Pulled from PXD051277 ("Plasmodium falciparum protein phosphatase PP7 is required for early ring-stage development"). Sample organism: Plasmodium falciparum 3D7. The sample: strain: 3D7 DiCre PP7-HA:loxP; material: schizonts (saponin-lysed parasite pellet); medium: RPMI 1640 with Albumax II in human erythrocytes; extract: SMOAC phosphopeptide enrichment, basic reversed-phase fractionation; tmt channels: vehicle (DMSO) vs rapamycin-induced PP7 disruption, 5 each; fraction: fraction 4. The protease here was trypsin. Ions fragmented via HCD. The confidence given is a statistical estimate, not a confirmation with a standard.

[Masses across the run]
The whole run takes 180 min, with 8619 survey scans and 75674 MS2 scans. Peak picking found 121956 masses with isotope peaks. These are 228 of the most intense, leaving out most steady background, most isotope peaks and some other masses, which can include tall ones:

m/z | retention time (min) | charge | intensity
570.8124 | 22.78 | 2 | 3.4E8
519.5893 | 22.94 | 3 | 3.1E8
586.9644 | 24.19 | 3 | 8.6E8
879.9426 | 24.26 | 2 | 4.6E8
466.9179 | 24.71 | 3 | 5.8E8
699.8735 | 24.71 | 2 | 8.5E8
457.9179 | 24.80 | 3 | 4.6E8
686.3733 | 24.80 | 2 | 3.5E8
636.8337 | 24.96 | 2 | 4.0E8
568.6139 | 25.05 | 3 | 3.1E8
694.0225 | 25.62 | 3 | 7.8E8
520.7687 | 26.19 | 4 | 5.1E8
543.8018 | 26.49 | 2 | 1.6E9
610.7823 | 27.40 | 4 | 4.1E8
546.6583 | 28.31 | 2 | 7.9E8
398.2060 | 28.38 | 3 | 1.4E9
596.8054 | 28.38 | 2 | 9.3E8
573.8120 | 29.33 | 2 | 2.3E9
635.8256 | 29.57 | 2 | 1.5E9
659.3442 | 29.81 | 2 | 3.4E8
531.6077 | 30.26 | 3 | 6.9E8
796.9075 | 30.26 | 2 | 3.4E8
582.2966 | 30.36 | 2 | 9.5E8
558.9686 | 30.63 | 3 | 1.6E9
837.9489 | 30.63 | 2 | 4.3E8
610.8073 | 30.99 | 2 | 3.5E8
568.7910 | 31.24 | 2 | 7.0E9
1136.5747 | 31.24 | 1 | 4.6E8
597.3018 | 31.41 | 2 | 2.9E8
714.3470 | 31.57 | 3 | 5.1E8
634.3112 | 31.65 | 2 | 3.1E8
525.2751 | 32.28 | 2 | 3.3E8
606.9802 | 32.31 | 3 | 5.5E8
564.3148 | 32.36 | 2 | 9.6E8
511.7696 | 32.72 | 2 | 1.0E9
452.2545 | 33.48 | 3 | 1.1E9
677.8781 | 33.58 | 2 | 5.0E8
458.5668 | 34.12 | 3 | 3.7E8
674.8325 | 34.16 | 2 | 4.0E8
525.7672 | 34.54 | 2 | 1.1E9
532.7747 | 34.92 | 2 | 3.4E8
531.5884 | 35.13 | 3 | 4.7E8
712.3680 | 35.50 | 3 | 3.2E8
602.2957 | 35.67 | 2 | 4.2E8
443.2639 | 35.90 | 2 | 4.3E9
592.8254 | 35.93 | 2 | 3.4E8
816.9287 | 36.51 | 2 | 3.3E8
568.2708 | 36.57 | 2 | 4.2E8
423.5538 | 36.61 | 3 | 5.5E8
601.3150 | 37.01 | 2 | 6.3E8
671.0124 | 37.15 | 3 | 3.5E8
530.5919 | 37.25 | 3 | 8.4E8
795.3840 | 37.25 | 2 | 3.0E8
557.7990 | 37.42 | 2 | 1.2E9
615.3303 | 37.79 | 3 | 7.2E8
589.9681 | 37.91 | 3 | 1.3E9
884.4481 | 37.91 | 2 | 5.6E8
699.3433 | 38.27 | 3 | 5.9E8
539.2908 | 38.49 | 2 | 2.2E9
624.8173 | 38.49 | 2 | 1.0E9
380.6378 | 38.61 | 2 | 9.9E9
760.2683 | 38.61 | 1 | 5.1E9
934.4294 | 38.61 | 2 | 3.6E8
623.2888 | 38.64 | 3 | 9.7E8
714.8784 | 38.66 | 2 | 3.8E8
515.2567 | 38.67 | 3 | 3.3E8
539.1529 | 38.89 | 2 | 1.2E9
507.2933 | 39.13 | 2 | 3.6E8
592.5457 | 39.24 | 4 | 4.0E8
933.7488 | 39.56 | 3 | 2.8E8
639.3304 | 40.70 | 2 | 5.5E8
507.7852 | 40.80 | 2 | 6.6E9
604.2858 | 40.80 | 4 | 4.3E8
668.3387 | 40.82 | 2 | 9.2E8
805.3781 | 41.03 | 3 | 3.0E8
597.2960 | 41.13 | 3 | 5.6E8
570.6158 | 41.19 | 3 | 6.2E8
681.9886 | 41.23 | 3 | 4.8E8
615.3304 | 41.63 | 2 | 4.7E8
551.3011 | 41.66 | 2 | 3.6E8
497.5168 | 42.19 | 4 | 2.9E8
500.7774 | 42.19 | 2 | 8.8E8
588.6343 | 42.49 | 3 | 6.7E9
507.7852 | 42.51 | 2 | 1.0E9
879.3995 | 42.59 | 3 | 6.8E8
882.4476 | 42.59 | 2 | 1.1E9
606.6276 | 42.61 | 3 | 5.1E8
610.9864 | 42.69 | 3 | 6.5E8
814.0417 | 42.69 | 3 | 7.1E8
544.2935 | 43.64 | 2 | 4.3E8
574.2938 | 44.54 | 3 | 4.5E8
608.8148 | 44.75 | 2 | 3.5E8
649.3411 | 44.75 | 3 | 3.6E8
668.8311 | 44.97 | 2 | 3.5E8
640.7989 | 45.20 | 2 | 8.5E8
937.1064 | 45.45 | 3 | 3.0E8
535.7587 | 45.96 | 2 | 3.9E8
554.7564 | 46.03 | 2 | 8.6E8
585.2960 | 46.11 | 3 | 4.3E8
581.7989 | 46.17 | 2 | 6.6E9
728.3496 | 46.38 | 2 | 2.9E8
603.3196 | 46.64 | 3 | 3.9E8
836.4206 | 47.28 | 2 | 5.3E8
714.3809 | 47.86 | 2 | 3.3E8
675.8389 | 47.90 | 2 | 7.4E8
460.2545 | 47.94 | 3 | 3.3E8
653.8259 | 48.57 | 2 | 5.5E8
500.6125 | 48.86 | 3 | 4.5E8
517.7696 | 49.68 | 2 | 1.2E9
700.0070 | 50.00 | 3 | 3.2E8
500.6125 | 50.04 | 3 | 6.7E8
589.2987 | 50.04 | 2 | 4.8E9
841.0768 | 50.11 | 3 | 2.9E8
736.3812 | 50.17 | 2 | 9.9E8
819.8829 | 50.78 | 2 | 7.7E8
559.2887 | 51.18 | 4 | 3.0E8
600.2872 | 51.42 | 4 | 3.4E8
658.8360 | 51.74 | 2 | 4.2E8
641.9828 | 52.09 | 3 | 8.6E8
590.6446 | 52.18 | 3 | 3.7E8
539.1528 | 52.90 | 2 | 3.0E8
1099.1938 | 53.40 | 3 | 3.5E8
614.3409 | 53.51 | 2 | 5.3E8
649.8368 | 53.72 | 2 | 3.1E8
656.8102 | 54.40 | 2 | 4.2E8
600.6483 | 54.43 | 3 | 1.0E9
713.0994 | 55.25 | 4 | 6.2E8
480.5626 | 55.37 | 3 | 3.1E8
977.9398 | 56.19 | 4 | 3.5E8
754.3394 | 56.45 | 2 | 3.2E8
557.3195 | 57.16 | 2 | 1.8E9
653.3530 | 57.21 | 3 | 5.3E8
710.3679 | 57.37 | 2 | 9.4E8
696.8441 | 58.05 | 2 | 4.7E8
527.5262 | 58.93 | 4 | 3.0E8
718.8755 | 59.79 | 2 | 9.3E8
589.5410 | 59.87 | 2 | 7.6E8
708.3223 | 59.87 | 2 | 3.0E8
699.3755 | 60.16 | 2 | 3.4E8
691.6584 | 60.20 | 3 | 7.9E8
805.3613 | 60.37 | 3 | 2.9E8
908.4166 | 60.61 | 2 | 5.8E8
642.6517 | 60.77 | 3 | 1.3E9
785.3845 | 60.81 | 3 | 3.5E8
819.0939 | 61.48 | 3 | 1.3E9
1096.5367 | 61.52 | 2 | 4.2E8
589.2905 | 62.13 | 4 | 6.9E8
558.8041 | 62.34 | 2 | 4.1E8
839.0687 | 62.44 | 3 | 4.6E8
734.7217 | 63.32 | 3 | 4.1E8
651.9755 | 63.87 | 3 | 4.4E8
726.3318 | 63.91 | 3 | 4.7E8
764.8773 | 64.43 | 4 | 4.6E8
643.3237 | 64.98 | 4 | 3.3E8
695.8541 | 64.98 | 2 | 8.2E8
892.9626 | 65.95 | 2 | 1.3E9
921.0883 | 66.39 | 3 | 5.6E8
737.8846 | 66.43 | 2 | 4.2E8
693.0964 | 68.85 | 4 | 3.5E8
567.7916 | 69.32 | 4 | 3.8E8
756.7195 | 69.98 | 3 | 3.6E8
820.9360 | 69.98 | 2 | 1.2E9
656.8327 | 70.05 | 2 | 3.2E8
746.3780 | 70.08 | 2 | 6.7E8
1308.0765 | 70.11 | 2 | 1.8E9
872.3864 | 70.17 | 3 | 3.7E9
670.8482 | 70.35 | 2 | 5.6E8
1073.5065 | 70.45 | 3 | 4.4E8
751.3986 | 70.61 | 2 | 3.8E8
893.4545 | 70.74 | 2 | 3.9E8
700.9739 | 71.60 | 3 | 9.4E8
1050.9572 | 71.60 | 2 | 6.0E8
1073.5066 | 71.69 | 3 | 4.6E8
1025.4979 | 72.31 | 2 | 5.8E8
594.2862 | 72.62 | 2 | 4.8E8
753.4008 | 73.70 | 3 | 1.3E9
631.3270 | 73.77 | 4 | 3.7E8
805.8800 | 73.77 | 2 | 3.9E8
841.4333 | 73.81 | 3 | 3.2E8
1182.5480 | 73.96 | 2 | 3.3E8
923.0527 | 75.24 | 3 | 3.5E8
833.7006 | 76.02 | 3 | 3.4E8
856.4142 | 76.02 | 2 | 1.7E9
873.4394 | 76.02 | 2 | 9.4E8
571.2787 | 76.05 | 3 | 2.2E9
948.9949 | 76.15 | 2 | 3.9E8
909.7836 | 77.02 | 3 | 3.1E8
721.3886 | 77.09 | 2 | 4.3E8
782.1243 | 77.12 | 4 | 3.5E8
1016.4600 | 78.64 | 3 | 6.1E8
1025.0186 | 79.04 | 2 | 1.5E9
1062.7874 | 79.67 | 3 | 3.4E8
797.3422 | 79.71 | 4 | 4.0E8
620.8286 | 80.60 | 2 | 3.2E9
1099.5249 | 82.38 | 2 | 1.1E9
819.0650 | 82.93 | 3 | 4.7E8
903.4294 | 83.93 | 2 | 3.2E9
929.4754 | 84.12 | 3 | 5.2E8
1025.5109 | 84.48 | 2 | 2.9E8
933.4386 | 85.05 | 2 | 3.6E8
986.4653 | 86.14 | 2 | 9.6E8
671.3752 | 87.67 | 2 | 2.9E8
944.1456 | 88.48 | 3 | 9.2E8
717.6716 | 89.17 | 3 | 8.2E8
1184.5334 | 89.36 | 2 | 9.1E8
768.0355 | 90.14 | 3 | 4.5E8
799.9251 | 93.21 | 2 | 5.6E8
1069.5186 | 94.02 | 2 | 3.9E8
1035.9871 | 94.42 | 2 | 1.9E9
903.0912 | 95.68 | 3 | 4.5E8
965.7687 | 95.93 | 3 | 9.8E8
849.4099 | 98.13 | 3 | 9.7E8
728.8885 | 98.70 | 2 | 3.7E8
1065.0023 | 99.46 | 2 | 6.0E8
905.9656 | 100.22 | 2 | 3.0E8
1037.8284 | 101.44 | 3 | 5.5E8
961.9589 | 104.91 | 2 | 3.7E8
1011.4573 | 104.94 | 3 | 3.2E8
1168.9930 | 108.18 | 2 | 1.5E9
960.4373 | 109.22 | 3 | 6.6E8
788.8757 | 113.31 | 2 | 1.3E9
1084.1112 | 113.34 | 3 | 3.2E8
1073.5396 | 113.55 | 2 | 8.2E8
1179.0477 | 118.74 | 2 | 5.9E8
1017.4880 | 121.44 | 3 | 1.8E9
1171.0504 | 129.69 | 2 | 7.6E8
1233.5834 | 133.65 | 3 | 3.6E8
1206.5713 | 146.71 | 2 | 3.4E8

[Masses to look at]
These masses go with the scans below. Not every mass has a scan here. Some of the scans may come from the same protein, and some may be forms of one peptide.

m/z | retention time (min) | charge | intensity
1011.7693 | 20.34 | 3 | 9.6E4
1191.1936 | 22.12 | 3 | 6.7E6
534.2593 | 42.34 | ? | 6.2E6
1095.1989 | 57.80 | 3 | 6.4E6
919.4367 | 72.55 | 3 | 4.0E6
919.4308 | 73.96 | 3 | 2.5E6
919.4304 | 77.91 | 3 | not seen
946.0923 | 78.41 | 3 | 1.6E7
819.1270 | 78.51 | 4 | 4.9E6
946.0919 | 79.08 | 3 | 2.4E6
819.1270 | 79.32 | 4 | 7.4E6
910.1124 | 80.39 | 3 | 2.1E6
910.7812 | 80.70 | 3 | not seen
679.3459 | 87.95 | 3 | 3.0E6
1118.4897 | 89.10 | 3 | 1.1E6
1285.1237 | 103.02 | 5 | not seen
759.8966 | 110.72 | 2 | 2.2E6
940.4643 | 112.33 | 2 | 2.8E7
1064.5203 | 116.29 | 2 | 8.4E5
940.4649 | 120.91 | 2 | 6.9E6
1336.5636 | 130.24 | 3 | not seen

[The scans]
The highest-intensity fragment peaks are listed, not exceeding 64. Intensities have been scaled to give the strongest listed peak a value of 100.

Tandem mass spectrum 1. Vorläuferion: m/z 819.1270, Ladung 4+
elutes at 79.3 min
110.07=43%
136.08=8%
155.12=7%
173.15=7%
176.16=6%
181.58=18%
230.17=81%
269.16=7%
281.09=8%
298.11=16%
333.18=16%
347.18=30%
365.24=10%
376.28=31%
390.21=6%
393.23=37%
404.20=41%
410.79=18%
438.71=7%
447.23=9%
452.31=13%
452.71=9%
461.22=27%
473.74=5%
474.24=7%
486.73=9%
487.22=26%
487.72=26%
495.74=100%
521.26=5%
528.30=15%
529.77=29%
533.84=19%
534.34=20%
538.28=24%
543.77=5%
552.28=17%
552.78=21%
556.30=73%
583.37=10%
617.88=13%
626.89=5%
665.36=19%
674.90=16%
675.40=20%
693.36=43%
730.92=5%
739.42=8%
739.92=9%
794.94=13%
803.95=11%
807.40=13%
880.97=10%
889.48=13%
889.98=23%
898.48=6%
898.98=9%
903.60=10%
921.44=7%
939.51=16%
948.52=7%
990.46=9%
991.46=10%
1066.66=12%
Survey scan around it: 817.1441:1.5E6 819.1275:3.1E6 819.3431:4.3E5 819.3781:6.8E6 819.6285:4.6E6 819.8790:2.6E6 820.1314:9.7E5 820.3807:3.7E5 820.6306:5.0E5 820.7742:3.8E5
Fragment matches:
m/z 376.28: y1
m/z 410.79: y3++
m/z 393.23: b1
m/z 556.30: b2
m/z 693.36: b3
m/z 347.18: b3++
m/z 807.40: b4
m/z 404.20: b4++
m/z 921.44: b5
m/z 461.22: b5++
m/z 903.60: y4-H3PO4
m/z 452.31: y4-H3PO4++
m/z 1066.66: y5-H3PO4
m/z 533.84: y5-H3PO4++
m/z 583.37: y6-H3PO4++
m/z 452.71: b5-NH3++
m/z 990.46: b6-H3PO4
m/z 495.74: b6-H3PO4++
m/z 552.28: b7-H3PO4++
m/z 365.24: a1
m/z 528.30: a2
m/z 665.36: a3
m/z 281.09: int S(ph)I
m/z 110.07: imm. H
m/z 136.08: imm. Y
m/z 230.17: cleaved tag
m/z 534.34: y5-H3PO4++ 13C
m/z 552.78: b7-H3PO4++ 13C
m/z 991.46: b6-H3PO4 13C
First choice: (tmt)-YYHNNS(ph)IVGDQENS(ph)VYT(ph)SK(tmt)K(tmt)
Conf.: very likely, 85%
Could also be: (tmt)-YYHNNS(ph)IVGDQENS(ph)VYTS(ph)K(tmt)K(tmt) (long shot, 5%)
The site of the modification is ambiguous.

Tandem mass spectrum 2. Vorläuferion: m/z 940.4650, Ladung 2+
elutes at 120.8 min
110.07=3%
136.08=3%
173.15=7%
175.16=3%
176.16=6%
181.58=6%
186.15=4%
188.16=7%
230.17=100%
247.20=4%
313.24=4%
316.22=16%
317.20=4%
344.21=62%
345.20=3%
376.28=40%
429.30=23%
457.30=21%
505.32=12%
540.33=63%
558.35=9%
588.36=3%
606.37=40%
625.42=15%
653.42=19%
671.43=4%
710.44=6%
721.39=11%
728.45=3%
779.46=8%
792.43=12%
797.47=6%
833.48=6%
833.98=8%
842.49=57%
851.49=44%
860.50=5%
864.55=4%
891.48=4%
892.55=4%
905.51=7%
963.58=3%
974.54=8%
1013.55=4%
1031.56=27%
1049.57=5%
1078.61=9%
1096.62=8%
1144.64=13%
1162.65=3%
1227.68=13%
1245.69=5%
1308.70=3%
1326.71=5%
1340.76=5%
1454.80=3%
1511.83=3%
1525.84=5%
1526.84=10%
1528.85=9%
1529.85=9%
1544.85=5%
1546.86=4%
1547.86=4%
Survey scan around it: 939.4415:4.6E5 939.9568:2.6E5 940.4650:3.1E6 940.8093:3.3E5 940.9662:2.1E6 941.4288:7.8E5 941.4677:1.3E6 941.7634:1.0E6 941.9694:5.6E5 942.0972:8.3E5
Fragment matches:
m/z 376.28: y1
m/z 505.32: y2
m/z 606.37: y3
m/z 721.39: y4
m/z 792.43: y5
m/z 905.51: y6
m/z 344.21: b1
m/z 457.30: b2
m/z 588.36: y3-H2O
m/z 974.54: y7-H3PO4
m/z 1031.56: y8-H3PO4
m/z 1144.64: y9-H3PO4
m/z 540.33: b3-H3PO4
m/z 653.42: b4-H3PO4
m/z 710.44: b5-H3PO4
m/z 316.22: a1
m/z 429.30: a2
m/z 891.48: p-H3PO4++
m/z 230.17: cleaved tag
First choice: (tmt)-NIT(ph)IGS(ph)LADTEK(tmt)
Conf.: near certain, 99%

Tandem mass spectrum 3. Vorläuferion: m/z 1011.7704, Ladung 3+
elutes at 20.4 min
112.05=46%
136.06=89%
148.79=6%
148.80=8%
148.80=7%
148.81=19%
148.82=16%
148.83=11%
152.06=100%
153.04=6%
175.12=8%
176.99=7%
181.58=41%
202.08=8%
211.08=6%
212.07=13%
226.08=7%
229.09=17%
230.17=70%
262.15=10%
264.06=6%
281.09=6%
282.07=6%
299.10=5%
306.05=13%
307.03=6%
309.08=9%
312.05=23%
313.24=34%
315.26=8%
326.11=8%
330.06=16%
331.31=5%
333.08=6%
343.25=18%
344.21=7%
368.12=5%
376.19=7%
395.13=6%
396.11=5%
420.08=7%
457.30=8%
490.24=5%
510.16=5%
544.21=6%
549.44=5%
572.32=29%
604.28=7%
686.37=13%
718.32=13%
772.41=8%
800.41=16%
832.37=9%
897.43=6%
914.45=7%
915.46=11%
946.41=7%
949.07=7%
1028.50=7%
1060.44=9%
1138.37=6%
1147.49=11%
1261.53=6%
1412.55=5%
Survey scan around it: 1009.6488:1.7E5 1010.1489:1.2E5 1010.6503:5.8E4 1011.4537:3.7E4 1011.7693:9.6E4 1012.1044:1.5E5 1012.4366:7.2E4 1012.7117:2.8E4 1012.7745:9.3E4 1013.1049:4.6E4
Fragment matches:
m/z 175.12: y1
m/z 262.15: y2
m/z 376.19: y3
m/z 490.24: y4
m/z 604.28: y5
m/z 718.32: y6
m/z 832.37: y7
m/z 946.41: y8
m/z 1060.44: y9
m/z 1147.49: y10
m/z 1261.53: y11
m/z 343.25: b1
m/z 457.30: b2
m/z 572.32: b3
m/z 686.37: b4
m/z 800.41: b5
m/z 914.45: b6
m/z 1028.50: b7
m/z 897.43: b6-NH3
m/z 315.26: a1
m/z 772.41: a5
m/z 230.17: cleaved tag
First choice: (tmt)-INDNNNNSNNNSNNNSNNNNNNNSR
Conf.: near certain, 99%

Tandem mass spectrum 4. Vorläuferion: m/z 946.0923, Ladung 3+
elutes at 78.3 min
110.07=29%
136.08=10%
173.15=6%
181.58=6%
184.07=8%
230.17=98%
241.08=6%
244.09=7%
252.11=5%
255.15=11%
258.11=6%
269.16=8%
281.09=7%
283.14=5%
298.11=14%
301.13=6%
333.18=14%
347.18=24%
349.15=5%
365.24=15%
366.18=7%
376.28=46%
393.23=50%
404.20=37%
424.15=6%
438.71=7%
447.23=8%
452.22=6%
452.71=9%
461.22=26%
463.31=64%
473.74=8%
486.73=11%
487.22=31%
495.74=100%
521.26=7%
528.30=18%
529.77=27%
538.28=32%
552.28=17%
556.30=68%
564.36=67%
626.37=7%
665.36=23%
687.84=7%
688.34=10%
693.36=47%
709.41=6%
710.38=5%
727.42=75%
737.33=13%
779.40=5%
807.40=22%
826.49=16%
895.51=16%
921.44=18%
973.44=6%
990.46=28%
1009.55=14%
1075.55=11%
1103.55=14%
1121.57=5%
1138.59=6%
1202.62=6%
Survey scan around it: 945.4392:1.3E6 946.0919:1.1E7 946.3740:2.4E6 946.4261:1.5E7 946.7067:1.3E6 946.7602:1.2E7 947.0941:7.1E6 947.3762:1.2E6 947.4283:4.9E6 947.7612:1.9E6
Compared with scan 1, the neutral mass is about 437.22 Da lighter. Shared peaks include scan 1's b2, b3, b3++, b4, b4++, b5, b5++ and y1.
Fragment matches:
m/z 376.28: y1
m/z 463.31: y2
m/z 564.36: y3
m/z 727.42: y4
m/z 826.49: y5
m/z 393.23: b1
m/z 556.30: b2
m/z 693.36: b3
m/z 347.18: b3++
m/z 807.40: b4
m/z 404.20: b4++
m/z 921.44: b5
m/z 461.22: b5++
m/z 709.41: y4-H2O
m/z 895.51: y6-H3PO4
m/z 1009.55: y7-H3PO4
m/z 1138.59: y8-H3PO4
m/z 452.22: b5-H2O++
m/z 452.71: b5-NH3++
m/z 990.46: b6-H3PO4
m/z 495.74: b6-H3PO4++
m/z 1103.55: b7-H3PO4
m/z 552.28: b7-H3PO4++
m/z 1202.62: b8-H3PO4
m/z 687.84: b10-H3PO4++
m/z 365.24: a1
m/z 528.30: a2
m/z 665.36: a3
m/z 779.40: a4
m/z 244.09: int DQ
m/z 252.11: int HN
m/z 258.11: int QE
m/z 281.09: int S(ph)I
m/z 301.13: int YH
m/z 110.07: imm. H
m/z 136.08: imm. Y
m/z 230.17: cleaved tag
m/z 688.34: b10-H3PO4++ 13C
First choice: (tmt)-YYHNNS(ph)IVGDQENS(ph)VYTSK(tmt)
Conf.: near certain, 99%

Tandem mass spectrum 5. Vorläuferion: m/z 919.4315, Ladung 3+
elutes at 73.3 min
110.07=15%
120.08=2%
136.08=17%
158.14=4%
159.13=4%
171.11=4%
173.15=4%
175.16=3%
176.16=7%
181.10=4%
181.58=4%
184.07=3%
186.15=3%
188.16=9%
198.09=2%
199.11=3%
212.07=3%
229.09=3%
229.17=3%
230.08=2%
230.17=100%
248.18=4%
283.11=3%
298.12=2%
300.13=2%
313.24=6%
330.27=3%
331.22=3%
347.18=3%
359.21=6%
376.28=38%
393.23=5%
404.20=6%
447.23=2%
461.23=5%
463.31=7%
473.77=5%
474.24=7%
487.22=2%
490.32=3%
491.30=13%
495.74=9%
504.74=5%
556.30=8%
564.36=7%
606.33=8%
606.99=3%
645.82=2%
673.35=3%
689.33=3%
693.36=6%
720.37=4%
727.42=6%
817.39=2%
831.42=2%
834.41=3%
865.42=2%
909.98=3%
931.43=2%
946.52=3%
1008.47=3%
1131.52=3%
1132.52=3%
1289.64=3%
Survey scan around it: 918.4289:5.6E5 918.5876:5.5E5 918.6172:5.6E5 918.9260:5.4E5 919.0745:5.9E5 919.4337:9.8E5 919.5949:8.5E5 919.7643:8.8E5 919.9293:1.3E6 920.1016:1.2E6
Relative to scan 4, the neutral mass is about 79.98 Da lighter. Shared peaks include scan 4's b3, b3++, b4++, b5++, y1, y2, y3 and y4.
Fragment matches:
m/z 376.28: y1
m/z 463.31: y2
m/z 564.36: y3
m/z 727.42: y4
m/z 393.23: b1
m/z 556.30: b2
m/z 693.36: b3
m/z 347.18: b3++
m/z 404.20: b4++
m/z 461.23: b5++
m/z 1008.47: b6
m/z 504.74: b6++
m/z 495.74: b6-H2O++
m/z 110.07: imm. H
m/z 136.08: imm. Y
m/z 230.17: cleaved tag
First choice: (tmt)-YYHNNSIVGDQENS(ph)VYTSK(tmt)
Conf.: very likely, 85%
Could also be: other (long shot, 15%)

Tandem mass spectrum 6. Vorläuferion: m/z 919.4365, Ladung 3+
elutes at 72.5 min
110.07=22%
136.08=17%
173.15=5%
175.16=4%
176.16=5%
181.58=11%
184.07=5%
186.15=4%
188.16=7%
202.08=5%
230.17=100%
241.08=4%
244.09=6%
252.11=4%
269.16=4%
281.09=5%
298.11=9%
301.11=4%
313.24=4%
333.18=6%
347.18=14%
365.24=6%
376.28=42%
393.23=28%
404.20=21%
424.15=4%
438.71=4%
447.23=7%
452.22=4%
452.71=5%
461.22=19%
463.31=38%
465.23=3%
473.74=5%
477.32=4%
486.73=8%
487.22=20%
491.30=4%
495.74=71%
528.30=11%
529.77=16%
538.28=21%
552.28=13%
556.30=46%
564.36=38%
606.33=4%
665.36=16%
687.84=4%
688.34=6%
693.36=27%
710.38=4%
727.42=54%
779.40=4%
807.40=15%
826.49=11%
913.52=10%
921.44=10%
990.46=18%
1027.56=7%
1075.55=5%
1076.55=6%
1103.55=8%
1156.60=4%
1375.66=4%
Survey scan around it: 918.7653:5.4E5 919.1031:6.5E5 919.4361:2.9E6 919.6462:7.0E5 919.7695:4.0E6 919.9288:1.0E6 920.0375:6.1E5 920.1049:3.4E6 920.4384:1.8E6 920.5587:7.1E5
The same precursor as scan 5. A modification may sit on another residue here, which would move the fragments between the two sites. Recurring here: that scan's b3, b3++, b4++, b5++, y1, y2, y3 and y4.
Fragment matches:
m/z 376.28: y1
m/z 463.31: y2
m/z 564.36: y3
m/z 727.42: y4
m/z 826.49: y5
m/z 913.52: y6
m/z 1027.56: y7
m/z 1156.60: y8
m/z 393.23: b1
m/z 556.30: b2
m/z 693.36: b3
m/z 347.18: b3++
m/z 807.40: b4
m/z 404.20: b4++
m/z 921.44: b5
m/z 461.22: b5++
m/z 452.22: b5-H2O++
m/z 452.71: b5-NH3++
m/z 990.46: b6-H3PO4
m/z 495.74: b6-H3PO4++
m/z 1103.55: b7-H3PO4
m/z 552.28: b7-H3PO4++
m/z 687.84: b10-H3PO4++
m/z 365.24: a1
m/z 528.30: a2
m/z 665.36: a3
m/z 779.40: a4
m/z 184.07: int NS-H2O
m/z 202.08: int NS
m/z 244.09: int DQ
m/z 252.11: int HN
m/z 281.09: int S(ph)I
m/z 301.11: int GDQ
m/z 110.07: imm. H
m/z 136.08: imm. Y
m/z 230.17: cleaved tag
m/z 688.34: b10-H3PO4++ 13C
First choice: (tmt)-YYHNNS(ph)IVGDQENSVYTSK(tmt)
Conf.: near certain, 99%

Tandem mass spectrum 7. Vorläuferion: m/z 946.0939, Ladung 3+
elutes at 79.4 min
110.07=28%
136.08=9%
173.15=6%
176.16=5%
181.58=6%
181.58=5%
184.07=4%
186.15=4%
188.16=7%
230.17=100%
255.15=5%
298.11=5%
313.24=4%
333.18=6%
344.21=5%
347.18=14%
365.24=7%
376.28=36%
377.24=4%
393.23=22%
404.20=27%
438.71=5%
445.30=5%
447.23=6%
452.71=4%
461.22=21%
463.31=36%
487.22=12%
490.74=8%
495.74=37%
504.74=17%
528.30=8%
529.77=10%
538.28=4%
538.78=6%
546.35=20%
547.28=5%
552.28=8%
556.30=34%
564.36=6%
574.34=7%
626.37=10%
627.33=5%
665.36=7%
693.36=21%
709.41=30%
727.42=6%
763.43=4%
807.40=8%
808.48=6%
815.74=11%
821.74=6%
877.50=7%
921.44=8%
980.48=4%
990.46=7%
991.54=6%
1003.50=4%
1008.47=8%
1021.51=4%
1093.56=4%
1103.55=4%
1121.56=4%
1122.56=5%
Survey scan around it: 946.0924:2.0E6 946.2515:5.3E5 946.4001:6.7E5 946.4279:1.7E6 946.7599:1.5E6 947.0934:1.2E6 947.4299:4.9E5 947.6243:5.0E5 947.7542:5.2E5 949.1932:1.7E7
Same precursor as scan 4. The peaks in common include that scan's b4, b4++, b5, b5++, y1, y2, y3 and y4.
Fragment matches:
m/z 376.28: y1
m/z 463.31: y2
m/z 564.36: y3
m/z 727.42: y4
m/z 393.23: b1
m/z 556.30: b2
m/z 693.36: b3
m/z 347.18: b3++
m/z 807.40: b4
m/z 404.20: b4++
m/z 921.44: b5
m/z 461.22: b5++
m/z 445.30: y2-H2O
m/z 546.35: y3-H2O
m/z 709.41: y4-H2O
m/z 808.48: y5-H2O
m/z 452.71: b5-NH3++
m/z 990.46: b6-H3PO4
m/z 495.74: b6-H3PO4++
m/z 1103.55: b7-H3PO4
m/z 552.28: b7-H3PO4++
m/z 365.24: a1
m/z 528.30: a2
m/z 665.36: a3
m/z 110.07: imm. H
m/z 136.08: imm. Y
m/z 230.17: cleaved tag
First choice: (tmt)-YYHNNS(ph)IVGDQENS(ph)VYTSK(tmt)
Conf.: very likely, 95%

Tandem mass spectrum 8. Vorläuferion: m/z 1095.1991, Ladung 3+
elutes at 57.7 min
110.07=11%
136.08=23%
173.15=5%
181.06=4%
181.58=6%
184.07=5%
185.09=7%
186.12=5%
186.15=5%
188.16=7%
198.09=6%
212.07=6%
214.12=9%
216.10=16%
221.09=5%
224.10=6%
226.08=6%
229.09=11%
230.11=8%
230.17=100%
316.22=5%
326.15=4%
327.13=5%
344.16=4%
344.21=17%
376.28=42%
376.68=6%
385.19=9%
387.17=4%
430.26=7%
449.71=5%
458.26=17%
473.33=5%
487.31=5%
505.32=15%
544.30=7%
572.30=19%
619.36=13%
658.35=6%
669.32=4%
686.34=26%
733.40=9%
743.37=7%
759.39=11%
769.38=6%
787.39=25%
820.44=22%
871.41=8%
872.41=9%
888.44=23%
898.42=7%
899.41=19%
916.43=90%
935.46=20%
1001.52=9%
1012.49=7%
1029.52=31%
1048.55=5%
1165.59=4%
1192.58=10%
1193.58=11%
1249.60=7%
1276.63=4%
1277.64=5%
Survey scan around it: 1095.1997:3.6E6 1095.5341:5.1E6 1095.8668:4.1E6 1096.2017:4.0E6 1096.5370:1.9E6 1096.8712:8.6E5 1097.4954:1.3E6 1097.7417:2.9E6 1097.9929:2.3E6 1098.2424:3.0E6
Fragment matches:
m/z 376.28: y1
m/z 505.32: y2
m/z 619.36: y3
m/z 733.40: y4
m/z 820.44: y5
m/z 935.46: y6
m/z 1048.55: y7
m/z 1276.63: y9
m/z 344.21: b1
m/z 458.26: b2
m/z 572.30: b3
m/z 686.34: b4
m/z 787.39: b5
m/z 916.43: b6
m/z 1029.52: b7
m/z 1192.58: b8
m/z 1249.60: b9
m/z 487.31: y2-H2O
m/z 669.32: b4-NH3
m/z 769.38: b5-H2O
m/z 898.42: b6-H2O
m/z 899.41: b6-NH3
m/z 1012.49: b7-NH3
m/z 316.22: a1
m/z 430.26: a2
m/z 544.30: a3
m/z 658.35: a4
m/z 759.39: a5
m/z 888.44: a6
m/z 1001.52: a7
m/z 186.12: int NV-CO
m/z 198.09: int NT-H2O
m/z 214.12: int NV
m/z 216.10: int NT
m/z 221.09: int YG
m/z 229.09: int NN
m/z 230.11: int TQ
m/z 326.15: int TQN-H2O
m/z 344.16: int TQN
m/z 136.08: imm. Y
m/z 230.17: cleaved tag
m/z 1193.58: b8 13C
m/z 1277.64: y9 13C
First choice: (tmt)-NNNNTEIYGTTQNTNVNNIDSNNEK(tmt)
Conf.: near certain, 99%

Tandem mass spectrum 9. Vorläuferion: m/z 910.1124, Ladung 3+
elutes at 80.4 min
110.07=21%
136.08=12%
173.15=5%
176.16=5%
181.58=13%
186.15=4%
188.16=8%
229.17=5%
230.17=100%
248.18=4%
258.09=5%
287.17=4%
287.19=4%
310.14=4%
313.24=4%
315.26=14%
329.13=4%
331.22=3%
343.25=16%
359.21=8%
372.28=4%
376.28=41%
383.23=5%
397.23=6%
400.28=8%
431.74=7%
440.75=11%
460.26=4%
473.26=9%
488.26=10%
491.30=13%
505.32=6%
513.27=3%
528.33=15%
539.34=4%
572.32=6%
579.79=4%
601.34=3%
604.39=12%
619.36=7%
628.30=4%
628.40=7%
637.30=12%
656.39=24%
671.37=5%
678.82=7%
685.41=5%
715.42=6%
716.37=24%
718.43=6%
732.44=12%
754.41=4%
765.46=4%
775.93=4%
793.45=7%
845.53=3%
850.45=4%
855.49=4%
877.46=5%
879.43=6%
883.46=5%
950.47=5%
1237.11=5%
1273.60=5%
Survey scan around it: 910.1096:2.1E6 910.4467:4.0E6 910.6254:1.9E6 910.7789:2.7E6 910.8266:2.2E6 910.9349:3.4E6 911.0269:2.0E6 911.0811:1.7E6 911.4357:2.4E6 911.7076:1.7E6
Fragment matches:
m/z 376.28: y1
m/z 491.30: y2
m/z 604.39: y3
m/z 732.44: y4
m/z 845.53: y5
m/z 287.19: b1
m/z 400.28: b2
m/z 528.33: b3
m/z 656.39: b4
m/z 793.45: b5
m/z 397.23: b5++
m/z 440.75: b6++
m/z 579.79: b8++
m/z 1273.60: b9
m/z 637.30: b9++
m/z 715.42: y4-NH3
m/z 431.74: b6-H2O++
m/z 513.27: b7-H2O++
m/z 628.30: b9-H2O++
m/z 678.82: b10-H3PO4++
m/z 372.28: a2
m/z 628.40: a4
m/z 765.46: a5
m/z 877.46: p-H3PO4+++
m/z 110.07: imm. H
m/z 136.08: imm. Y
m/z 230.17: cleaved tag
First choice: (tmt)-GIQQHSYDDT(ph)VSENIQLDK(tmt)
Conf.: likely, 80%
Could also be: (tmt)-GIQQHSYDDTVS(ph)ENIQLDK(tmt) (long shot, 15%)
The site of the modification is ambiguous.

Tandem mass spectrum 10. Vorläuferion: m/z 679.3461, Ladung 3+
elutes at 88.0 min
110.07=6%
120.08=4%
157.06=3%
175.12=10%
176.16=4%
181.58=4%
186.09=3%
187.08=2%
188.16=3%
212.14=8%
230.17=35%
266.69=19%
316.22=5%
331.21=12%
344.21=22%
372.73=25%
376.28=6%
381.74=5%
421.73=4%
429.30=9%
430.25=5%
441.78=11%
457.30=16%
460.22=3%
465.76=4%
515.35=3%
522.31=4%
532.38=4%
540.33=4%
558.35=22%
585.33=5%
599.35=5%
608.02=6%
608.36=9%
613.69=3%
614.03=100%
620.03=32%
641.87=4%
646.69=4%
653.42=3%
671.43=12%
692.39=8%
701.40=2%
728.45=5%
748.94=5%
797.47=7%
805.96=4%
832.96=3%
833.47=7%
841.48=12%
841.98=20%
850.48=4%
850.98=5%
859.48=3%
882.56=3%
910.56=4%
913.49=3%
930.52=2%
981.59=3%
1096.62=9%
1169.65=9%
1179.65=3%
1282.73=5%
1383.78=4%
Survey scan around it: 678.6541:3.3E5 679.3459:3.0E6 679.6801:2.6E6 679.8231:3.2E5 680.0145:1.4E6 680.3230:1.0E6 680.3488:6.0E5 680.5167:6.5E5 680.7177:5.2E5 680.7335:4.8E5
Relative to scan 2, the neutral mass is about 156.10 Da heavier. Shared peaks include that scan's b1 and b2. Shifted by that mass: scan 2's y1 to 532.38 (y2 here).
Fragment matches:
m/z 175.12: y1
m/z 532.38: y2
m/z 266.69: y2++
m/z 331.21: y3++
m/z 344.21: b1
m/z 457.30: b2
m/z 558.35: b3
m/z 671.43: b4
m/z 728.45: b5
m/z 515.35: y2-NH3
m/z 372.73: y4-H3PO4++
m/z 859.48: y5-H3PO4
m/z 430.25: y5-H3PO4++
m/z 930.52: y6-H3PO4
m/z 465.76: y6-H3PO4++
m/z 522.31: y7-H3PO4++
m/z 540.33: b3-H2O
m/z 653.42: b4-H2O
m/z 797.47: b6-H3PO4
m/z 910.56: b7-H3PO4
m/z 981.59: b8-H3PO4
m/z 1096.62: b9-H3PO4
m/z 316.22: a1
m/z 429.30: a2
m/z 646.69: p-H3PO4+++
m/z 230.17: cleaved tag
First choice: (tmt)-NITIGS(ph)LADT(ph)EK(tmt)R
Conf.: near certain, 99%

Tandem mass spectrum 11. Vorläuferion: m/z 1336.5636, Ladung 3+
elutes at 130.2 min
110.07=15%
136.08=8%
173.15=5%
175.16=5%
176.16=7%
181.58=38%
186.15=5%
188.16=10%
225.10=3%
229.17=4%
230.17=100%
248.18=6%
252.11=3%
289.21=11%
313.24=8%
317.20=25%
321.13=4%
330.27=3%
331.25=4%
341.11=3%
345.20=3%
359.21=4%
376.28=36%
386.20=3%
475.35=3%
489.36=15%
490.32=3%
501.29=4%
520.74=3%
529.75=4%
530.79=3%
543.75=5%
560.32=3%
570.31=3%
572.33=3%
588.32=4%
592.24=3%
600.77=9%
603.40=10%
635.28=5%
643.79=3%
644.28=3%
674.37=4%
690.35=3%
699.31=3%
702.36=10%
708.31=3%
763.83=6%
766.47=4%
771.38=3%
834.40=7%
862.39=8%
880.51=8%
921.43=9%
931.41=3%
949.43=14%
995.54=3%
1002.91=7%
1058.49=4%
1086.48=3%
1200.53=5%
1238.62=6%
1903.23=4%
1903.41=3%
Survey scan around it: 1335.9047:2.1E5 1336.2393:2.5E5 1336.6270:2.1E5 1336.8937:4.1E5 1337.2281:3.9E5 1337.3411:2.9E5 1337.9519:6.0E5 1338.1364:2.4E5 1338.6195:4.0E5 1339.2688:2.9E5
Fragment matches:
m/z 376.28: y1
m/z 489.36: y2
m/z 603.40: y3
m/z 766.47: y4
m/z 880.51: y5
m/z 995.54: y6
m/z 1238.62: y8
m/z 317.20: b1
m/z 501.29: b3
m/z 588.32: b4
m/z 702.36: b5
m/z 862.39: b6
m/z 949.43: b7
m/z 1086.48: b8
m/z 543.75: b8++
m/z 1200.53: b9
m/z 600.77: b9++
m/z 570.31: b4-H2O
m/z 931.41: b7-H2O
m/z 635.28: b10-H3PO4++
m/z 699.31: b11-H3PO4++
m/z 763.83: b12-H3PO4++
m/z 289.21: a1
m/z 560.32: a4
m/z 674.37: a5
m/z 834.40: a6
m/z 921.43: a7
m/z 1058.49: a8
m/z 225.10: int SH
m/z 252.11: int HN
m/z 110.07: imm. H
m/z 136.08: imm. Y
m/z 230.17: cleaved tag
First choice: (tmt)-SPSSNC(cam)SHNS(ph)QEYS(ph)MDLIDDLNEDNYNLK(tmt)
Conf.: toss-up, 60%
Could also be: (tmt)-SPSSNC(cam)SHNS(ph)QEY(ph)SMDLIDDLNEDNYNLK(tmt) (long shot, 35%)
The site of the modification is ambiguous.

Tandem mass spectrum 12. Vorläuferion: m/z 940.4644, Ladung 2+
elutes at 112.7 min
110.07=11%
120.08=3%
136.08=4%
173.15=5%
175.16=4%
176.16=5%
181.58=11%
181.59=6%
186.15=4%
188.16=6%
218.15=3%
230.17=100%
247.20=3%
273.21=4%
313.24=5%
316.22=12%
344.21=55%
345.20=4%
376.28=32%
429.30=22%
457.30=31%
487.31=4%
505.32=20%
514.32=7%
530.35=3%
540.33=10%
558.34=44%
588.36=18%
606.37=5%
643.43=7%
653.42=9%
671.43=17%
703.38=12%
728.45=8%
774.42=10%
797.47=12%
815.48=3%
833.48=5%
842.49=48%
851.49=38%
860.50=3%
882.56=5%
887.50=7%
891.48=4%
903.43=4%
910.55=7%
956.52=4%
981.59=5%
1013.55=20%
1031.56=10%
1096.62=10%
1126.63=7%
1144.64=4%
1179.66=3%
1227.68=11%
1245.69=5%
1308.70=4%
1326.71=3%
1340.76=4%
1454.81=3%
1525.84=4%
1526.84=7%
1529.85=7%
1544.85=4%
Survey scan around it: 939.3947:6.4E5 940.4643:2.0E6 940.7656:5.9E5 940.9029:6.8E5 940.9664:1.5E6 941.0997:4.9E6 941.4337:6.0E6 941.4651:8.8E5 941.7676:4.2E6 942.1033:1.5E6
Same precursor as scan 2, but 8 min earlier. A modification may sit on another residue here, which would move the fragments between the two sites. The peaks in common include that scan's b1, b2, y1 and y2.
Fragment matches:
m/z 376.28: y1
m/z 505.32: y2
m/z 344.21: b1
m/z 457.30: b2
m/z 558.34: b3
m/z 671.43: b4
m/z 728.45: b5
m/z 487.31: y2-H2O
m/z 588.36: y3-H3PO4
m/z 703.38: y4-H3PO4
m/z 774.42: y5-H3PO4
m/z 887.50: y6-H3PO4
m/z 540.33: b3-H2O
m/z 653.42: b4-H2O
m/z 797.47: b6-H3PO4
m/z 910.55: b7-H3PO4
m/z 981.59: b8-H3PO4
m/z 1096.62: b9-H3PO4
m/z 316.22: a1
m/z 429.30: a2
m/z 530.35: a3
m/z 643.43: a4
m/z 891.48: p-H3PO4++
m/z 230.17: cleaved tag
First choice: (tmt)-NITIGS(ph)LADT(ph)EK(tmt)
Conf.: near certain, 99%

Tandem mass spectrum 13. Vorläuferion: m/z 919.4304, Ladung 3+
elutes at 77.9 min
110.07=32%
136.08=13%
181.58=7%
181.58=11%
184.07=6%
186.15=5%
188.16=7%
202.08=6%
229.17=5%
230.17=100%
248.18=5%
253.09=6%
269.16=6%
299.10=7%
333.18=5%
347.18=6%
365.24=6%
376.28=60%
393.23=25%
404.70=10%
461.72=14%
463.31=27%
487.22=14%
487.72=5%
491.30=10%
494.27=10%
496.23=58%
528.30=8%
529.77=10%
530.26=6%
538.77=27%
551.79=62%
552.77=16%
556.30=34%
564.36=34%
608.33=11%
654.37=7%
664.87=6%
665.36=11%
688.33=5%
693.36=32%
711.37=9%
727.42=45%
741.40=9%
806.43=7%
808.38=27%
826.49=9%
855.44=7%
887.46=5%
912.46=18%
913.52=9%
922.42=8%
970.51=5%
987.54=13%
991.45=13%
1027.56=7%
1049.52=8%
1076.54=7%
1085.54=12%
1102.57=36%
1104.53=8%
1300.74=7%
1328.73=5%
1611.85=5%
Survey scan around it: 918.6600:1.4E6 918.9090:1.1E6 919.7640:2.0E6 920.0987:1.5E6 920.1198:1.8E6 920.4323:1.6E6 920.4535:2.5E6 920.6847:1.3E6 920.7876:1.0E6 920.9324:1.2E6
The same precursor as scan 5, but 5 min later. A modification may sit on another residue here, which would move the fragments between the two sites. Shared peaks include scan 5's b1, b2, b3, b3++, y1, y2, y3 and y4.
Fragment matches:
m/z 376.28: y1
m/z 463.31: y2
m/z 564.36: y3
m/z 727.42: y4
m/z 826.49: y5
m/z 913.52: y6
m/z 1027.56: y7
m/z 393.23: b1
m/z 556.30: b2
m/z 693.36: b3
m/z 347.18: b3++
m/z 365.24: a1
m/z 528.30: a2
m/z 665.36: a3
m/z 110.07: imm. H
m/z 136.08: imm. Y
m/z 230.17: cleaved tag
First choice: (tmt)-YYHNNS(ph)IVGDQENSVYTSK(tmt)
Conf.: very likely, 85%
Could also be: (tmt)-YYHNNSIVGDQENS(ph)VYTSK(tmt) (long shot, 5%)
The site of the modification is ambiguous.

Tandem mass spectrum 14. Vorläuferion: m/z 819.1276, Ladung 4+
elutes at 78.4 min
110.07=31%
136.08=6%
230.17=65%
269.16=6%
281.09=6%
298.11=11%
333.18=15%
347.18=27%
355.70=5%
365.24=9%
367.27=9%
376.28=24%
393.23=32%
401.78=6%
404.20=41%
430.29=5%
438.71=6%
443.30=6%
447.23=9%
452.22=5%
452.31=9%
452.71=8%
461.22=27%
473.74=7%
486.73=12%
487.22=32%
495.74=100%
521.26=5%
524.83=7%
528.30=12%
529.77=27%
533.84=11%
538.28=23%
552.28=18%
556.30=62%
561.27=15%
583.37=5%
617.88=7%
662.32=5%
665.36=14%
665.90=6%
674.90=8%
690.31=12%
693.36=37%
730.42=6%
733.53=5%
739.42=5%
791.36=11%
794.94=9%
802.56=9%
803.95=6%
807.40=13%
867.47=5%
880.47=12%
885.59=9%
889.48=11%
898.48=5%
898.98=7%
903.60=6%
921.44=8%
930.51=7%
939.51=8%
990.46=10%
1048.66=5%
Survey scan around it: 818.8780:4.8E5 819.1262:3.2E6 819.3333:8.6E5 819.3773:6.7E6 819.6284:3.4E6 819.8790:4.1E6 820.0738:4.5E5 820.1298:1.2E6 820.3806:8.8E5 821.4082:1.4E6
The same precursor as scan 1. A modification may sit on another residue here, which would move the fragments between the two sites. Recurring here: that scan's b2, b3, b3++, b4, b4++, b5, b5++ and y1.
Fragment matches:
m/z 376.28: y1
m/z 733.53: y2
m/z 367.27: y2++
m/z 393.23: b1
m/z 556.30: b2
m/z 693.36: b3
m/z 347.18: b3++
m/z 807.40: b4
m/z 404.20: b4++
m/z 921.44: b5
m/z 461.22: b5++
m/z 802.56: y3-H3PO4
m/z 401.78: y3-H3PO4++
m/z 903.60: y4-H3PO4
m/z 452.31: y4-H3PO4++
m/z 533.84: y5-H3PO4++
m/z 583.37: y6-H3PO4++
m/z 452.22: b5-H2O++
m/z 452.71: b5-NH3++
m/z 990.46: b6-H3PO4
m/z 495.74: b6-H3PO4++
m/z 552.28: b7-H3PO4++
m/z 365.24: a1
m/z 528.30: a2
m/z 665.36: a3
m/z 281.09: int S(ph)I
m/z 110.07: imm. H
m/z 136.08: imm. Y
m/z 230.17: cleaved tag
First choice: (tmt)-YYHNNS(ph)IVGDQENS(ph)VYTS(ph)K(tmt)K(tmt)
Conf.: very likely, 95%

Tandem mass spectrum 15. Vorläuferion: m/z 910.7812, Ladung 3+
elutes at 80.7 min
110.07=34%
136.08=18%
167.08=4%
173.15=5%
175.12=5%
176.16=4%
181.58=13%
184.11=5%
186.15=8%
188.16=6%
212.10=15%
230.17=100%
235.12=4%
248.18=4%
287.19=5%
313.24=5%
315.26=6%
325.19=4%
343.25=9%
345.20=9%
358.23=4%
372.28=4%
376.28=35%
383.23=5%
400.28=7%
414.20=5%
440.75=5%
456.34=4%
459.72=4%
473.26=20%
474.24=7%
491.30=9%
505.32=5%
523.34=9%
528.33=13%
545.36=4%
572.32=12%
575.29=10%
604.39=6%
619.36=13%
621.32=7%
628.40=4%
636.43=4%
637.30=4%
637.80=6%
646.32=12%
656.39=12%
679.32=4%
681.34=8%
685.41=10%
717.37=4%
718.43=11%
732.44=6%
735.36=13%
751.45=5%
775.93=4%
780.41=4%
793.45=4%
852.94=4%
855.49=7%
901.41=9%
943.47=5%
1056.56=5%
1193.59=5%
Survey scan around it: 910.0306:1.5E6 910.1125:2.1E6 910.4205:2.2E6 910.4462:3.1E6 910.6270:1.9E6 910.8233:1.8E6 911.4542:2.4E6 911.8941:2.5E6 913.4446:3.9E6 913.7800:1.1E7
Fragment matches:
m/z 376.28: y1
m/z 491.30: y2
m/z 604.39: y3
m/z 732.44: y4
m/z 287.19: b1
m/z 400.28: b2
m/z 528.33: b3
m/z 656.39: b4
m/z 793.45: b5
m/z 440.75: b6++
m/z 637.30: b9++
m/z 372.28: a2
m/z 628.40: a4
m/z 110.07: imm. H
m/z 136.08: imm. Y
m/z 230.17: cleaved tag
m/z 637.80: b9++ 13C
First choice: (tmt)-GIQQHSYDDTVS(ph)ENIQLDK(tmt) with an M+2 precursor
Conf.: toss-up, 55%
Could also be: (tmt)-GIQQHSYDDT(ph)VSENIQLDK(tmt) with an M+2 precursor (long shot, 25%); (tmt)-GIQQHSY(ph)DDTVSENIQLDK(tmt) with an M+2 precursor (long shot, 15%)
The site of the modification is ambiguous.

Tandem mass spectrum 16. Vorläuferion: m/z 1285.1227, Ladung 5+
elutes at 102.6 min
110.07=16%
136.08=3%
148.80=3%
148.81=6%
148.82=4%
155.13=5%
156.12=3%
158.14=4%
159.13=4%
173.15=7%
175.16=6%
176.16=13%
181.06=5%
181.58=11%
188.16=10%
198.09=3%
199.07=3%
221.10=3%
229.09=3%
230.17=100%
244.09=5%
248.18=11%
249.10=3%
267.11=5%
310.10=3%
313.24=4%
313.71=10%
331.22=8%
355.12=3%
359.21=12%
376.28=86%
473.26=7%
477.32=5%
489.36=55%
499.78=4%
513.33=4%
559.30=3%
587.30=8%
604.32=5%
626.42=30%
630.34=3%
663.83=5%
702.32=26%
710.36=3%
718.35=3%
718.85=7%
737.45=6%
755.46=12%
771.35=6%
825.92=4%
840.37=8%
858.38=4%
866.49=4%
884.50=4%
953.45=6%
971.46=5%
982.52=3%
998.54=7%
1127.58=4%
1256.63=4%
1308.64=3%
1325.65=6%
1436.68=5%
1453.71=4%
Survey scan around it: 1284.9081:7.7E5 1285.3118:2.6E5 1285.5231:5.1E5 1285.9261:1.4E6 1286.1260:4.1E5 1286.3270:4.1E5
Fragment matches: -
First choice: unknown

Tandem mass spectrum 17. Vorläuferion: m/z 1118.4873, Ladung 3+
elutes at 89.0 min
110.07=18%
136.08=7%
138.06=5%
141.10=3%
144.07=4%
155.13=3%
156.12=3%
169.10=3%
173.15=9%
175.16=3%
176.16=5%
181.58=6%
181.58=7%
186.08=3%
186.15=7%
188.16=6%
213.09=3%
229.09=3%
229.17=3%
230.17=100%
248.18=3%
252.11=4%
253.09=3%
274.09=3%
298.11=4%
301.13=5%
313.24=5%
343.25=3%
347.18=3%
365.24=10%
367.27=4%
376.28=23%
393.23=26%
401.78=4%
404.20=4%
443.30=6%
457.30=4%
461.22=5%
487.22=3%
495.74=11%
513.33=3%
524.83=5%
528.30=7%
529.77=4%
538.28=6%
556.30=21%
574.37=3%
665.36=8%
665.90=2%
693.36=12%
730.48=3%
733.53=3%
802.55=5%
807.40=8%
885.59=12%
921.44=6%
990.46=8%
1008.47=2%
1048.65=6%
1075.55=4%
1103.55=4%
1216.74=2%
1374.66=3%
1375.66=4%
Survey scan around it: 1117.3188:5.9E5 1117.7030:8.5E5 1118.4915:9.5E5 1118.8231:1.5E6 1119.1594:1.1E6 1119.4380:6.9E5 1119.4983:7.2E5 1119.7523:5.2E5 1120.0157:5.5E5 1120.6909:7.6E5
Compared with scan 14, this peptide measures about 79.96 Da heavier. The peaks in common include scan 14's b3++, b4, b4++, b5, b5++, y1, y2 and y2++.
Fragment matches:
m/z 376.28: y1
m/z 733.53: y2
m/z 367.27: y2++
m/z 393.23: b1
m/z 556.30: b2
m/z 693.36: b3
m/z 347.18: b3++
m/z 807.40: b4
m/z 404.20: b4++
m/z 921.44: b5
m/z 461.22: b5++
m/z 802.55: y3-H3PO4
m/z 401.78: y3-H3PO4++
m/z 990.46: b6-H3PO4
m/z 495.74: b6-H3PO4++
m/z 1103.55: b7-H3PO4
m/z 1374.66: b10-H3PO4
m/z 365.24: a1
m/z 528.30: a2
m/z 665.36: a3
m/z 229.09: int NN
m/z 252.11: int HN
m/z 301.13: int YH
m/z 110.07: imm. H
m/z 136.08: imm. Y
m/z 230.17: cleaved tag
m/z 1375.66: b10-H3PO4 13C
First choice: (tmt)-YYHNNS(ph)IVGDQENS(ph)VYT(ph)S(ph)K(tmt)K(tmt)
Conf.: toss-up, 50%
Could also be: (tmt)-YYHNNS(ph)IVGDQENS(ph)VY(ph)TS(ph)K(tmt)K(tmt) (long shot, 20%); (tmt)-YYHNNS(ph)IVGDQENSVY(ph)T(ph)S(ph)K(tmt)K(tmt) (long shot, 15%); other (long shot, 15%)
The site of the modification is ambiguous.

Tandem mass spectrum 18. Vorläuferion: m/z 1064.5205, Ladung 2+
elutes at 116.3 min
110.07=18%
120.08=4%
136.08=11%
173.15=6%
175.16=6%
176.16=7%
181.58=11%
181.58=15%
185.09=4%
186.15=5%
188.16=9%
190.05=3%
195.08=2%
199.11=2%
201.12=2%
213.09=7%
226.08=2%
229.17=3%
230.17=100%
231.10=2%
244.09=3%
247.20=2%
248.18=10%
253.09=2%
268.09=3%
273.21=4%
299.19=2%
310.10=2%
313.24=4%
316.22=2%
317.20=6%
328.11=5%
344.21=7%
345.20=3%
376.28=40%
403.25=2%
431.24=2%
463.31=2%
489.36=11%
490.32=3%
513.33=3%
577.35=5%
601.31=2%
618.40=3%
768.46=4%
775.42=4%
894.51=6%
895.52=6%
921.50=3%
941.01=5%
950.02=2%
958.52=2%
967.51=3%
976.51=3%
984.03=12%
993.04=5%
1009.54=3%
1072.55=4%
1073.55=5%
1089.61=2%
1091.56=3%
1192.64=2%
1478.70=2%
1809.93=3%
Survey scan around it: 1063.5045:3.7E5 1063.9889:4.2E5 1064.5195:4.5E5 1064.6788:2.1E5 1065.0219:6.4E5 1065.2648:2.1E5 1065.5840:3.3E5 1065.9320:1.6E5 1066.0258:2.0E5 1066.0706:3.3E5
Fragment matches:
m/z 376.28: y1
m/z 489.36: y2
m/z 618.40: y3
m/z 894.51: y5
m/z 1009.54: y6
m/z 1809.93: y10
m/z 190.05: b1
m/z 120.08: imm. F
m/z 136.08: imm. Y
m/z 230.17: cleaved tag
m/z 895.52: y5 13C
First choice: (ac)-M(ox)EY(ph)K(tmt)SIDFEELK(tmt)
Conf.: likely, 70%
Could also be: (ac)-M(ox)EYK(tmt)S(ph)IDFEELK(tmt) (long shot, 20%)
The site of the modification is ambiguous.

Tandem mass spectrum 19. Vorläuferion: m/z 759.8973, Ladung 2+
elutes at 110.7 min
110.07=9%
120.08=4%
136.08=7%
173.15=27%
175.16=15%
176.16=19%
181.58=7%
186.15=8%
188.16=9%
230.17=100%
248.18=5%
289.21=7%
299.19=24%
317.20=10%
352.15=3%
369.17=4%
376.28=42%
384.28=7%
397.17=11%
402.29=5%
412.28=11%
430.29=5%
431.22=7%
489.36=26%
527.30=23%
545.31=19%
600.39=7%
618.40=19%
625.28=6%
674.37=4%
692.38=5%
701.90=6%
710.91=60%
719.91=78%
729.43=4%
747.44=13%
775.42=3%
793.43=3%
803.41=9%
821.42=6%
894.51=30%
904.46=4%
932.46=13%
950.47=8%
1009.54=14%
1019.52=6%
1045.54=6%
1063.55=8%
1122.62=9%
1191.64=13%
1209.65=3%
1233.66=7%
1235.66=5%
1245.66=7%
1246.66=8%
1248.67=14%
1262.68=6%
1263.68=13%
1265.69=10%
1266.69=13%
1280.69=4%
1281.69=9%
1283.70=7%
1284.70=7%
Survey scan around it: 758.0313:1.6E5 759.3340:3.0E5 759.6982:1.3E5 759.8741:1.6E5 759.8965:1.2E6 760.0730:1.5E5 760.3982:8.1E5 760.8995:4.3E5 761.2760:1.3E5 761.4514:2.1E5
Fragment matches:
m/z 376.28: y1
m/z 489.36: y2
m/z 618.40: y3
m/z 747.44: y4
m/z 894.51: y5
m/z 1009.54: y6
m/z 1122.62: y7
m/z 397.17: b1
m/z 625.28: b3
m/z 600.39: y3-H2O
m/z 729.43: y4-H2O
m/z 412.28: b2-H3PO4
m/z 527.30: b3-H3PO4
m/z 674.37: b4-H3PO4
m/z 803.41: b5-H3PO4
m/z 932.46: b6-H3PO4
m/z 1045.54: b7-H3PO4
m/z 369.17: a1
m/z 710.91: p-H3PO4++
m/z 120.08: imm. F
m/z 230.17: cleaved tag
First choice: (tmt)-S(ph)IDFEELK(tmt)
Conf.: near certain, 99%

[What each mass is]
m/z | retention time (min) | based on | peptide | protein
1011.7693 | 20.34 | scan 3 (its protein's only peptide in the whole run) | (tmt)-INDNNNNSNNNSNNNSNNNNNNNSR | ATP-dependent RNA helicase (Q8IEH9) (rests on one peptide)
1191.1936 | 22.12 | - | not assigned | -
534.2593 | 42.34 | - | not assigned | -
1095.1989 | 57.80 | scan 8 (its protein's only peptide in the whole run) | (tmt)-NNNNTEIYGTTQNTNVNNIDSNNEK(tmt) | Protein phosphatase PPM8, putative (Q8II13) (rests on one peptide)
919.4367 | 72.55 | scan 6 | (tmt)-YYHNNS(ph)IVGDQENSVYTSK(tmt) | Uncharacterized protein (Q8I5E1)
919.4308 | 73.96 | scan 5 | (tmt)-YYHNNSIVGDQENS(ph)VYTSK(tmt) | Uncharacterized protein (Q8I5E1)
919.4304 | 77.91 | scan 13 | (tmt)-YYHNNS(ph)IVGDQENSVYTSK(tmt) (site uncertain) | Uncharacterized protein (Q8I5E1)
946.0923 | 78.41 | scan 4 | (tmt)-YYHNNS(ph)IVGDQENS(ph)VYTSK(tmt) | Uncharacterized protein (Q8I5E1)
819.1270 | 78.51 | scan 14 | (tmt)-YYHNNS(ph)IVGDQENS(ph)VYTS(ph)K(tmt)K(tmt) | Uncharacterized protein (Q8I5E1)
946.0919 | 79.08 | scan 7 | (tmt)-YYHNNS(ph)IVGDQENS(ph)VYTSK(tmt) | Uncharacterized protein (Q8I5E1)
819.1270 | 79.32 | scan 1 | (tmt)-YYHNNS(ph)IVGDQENS(ph)VYT(ph)SK(tmt)K(tmt) (site uncertain) | Uncharacterized protein (Q8I5E1)
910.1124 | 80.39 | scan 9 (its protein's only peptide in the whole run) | (tmt)-GIQQHSYDDT(ph)VSENIQLDK(tmt) (site uncertain) | GTPase-activating protein, putative (Q8IKA7) (rests on one peptide)
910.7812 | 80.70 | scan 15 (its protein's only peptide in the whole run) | (tmt)-GIQQHSYDDTVS(ph)ENIQLDK(tmt) with an M+2 precursor (site uncertain) | GTPase-activating protein, putative (Q8IKA7) (rests on one peptide)
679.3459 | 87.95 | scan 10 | (tmt)-NITIGS(ph)LADT(ph)EK(tmt)R | Uncharacterized protein (Q8I5E1)
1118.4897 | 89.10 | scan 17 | (tmt)-YYHNNS(ph)IVGDQENS(ph)VYT(ph)S(ph)K(tmt)K(tmt) (site uncertain) | Uncharacterized protein (Q8I5E1)
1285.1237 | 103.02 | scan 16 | not assigned | -
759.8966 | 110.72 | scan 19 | (tmt)-S(ph)IDFEELK(tmt) | Mitogen-activated protein kinase phosphatase 1, putative (Q8IER0)
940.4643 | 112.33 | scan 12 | (tmt)-NITIGS(ph)LADT(ph)EK(tmt) | Uncharacterized protein (Q8I5E1)
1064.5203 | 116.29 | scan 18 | (ac)-M(ox)EY(ph)K(tmt)SIDFEELK(tmt) (site uncertain) | Mitogen-activated protein kinase phosphatase 1, putative (Q8IER0)
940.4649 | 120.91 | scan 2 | (tmt)-NIT(ph)IGS(ph)LADTEK(tmt) | Uncharacterized protein (Q8I5E1)
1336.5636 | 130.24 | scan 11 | (tmt)-SPSSNC(cam)SHNS(ph)QEYS(ph)MDLIDDLNEDNYNLK(tmt) (site uncertain) | Uncharacterized protein (Q8I5E1)

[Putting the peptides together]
- Scans 1, 2, 4, 5, 6, 7, 10, 11, 12, 13, 14 and 17: 5 peptides of Uncharacterized protein (PF3D7_1227700, Q8I5E1). These scans cover residues 623-671 and 676-688 of its 771 residues.
- Scans 18 and 19: 2 peptides of Mitogen-activated protein kinase phosphatase 1, putative (PF3D7_1305500, Q8IER0). These scans cover residues 1-12 of its 771 residues.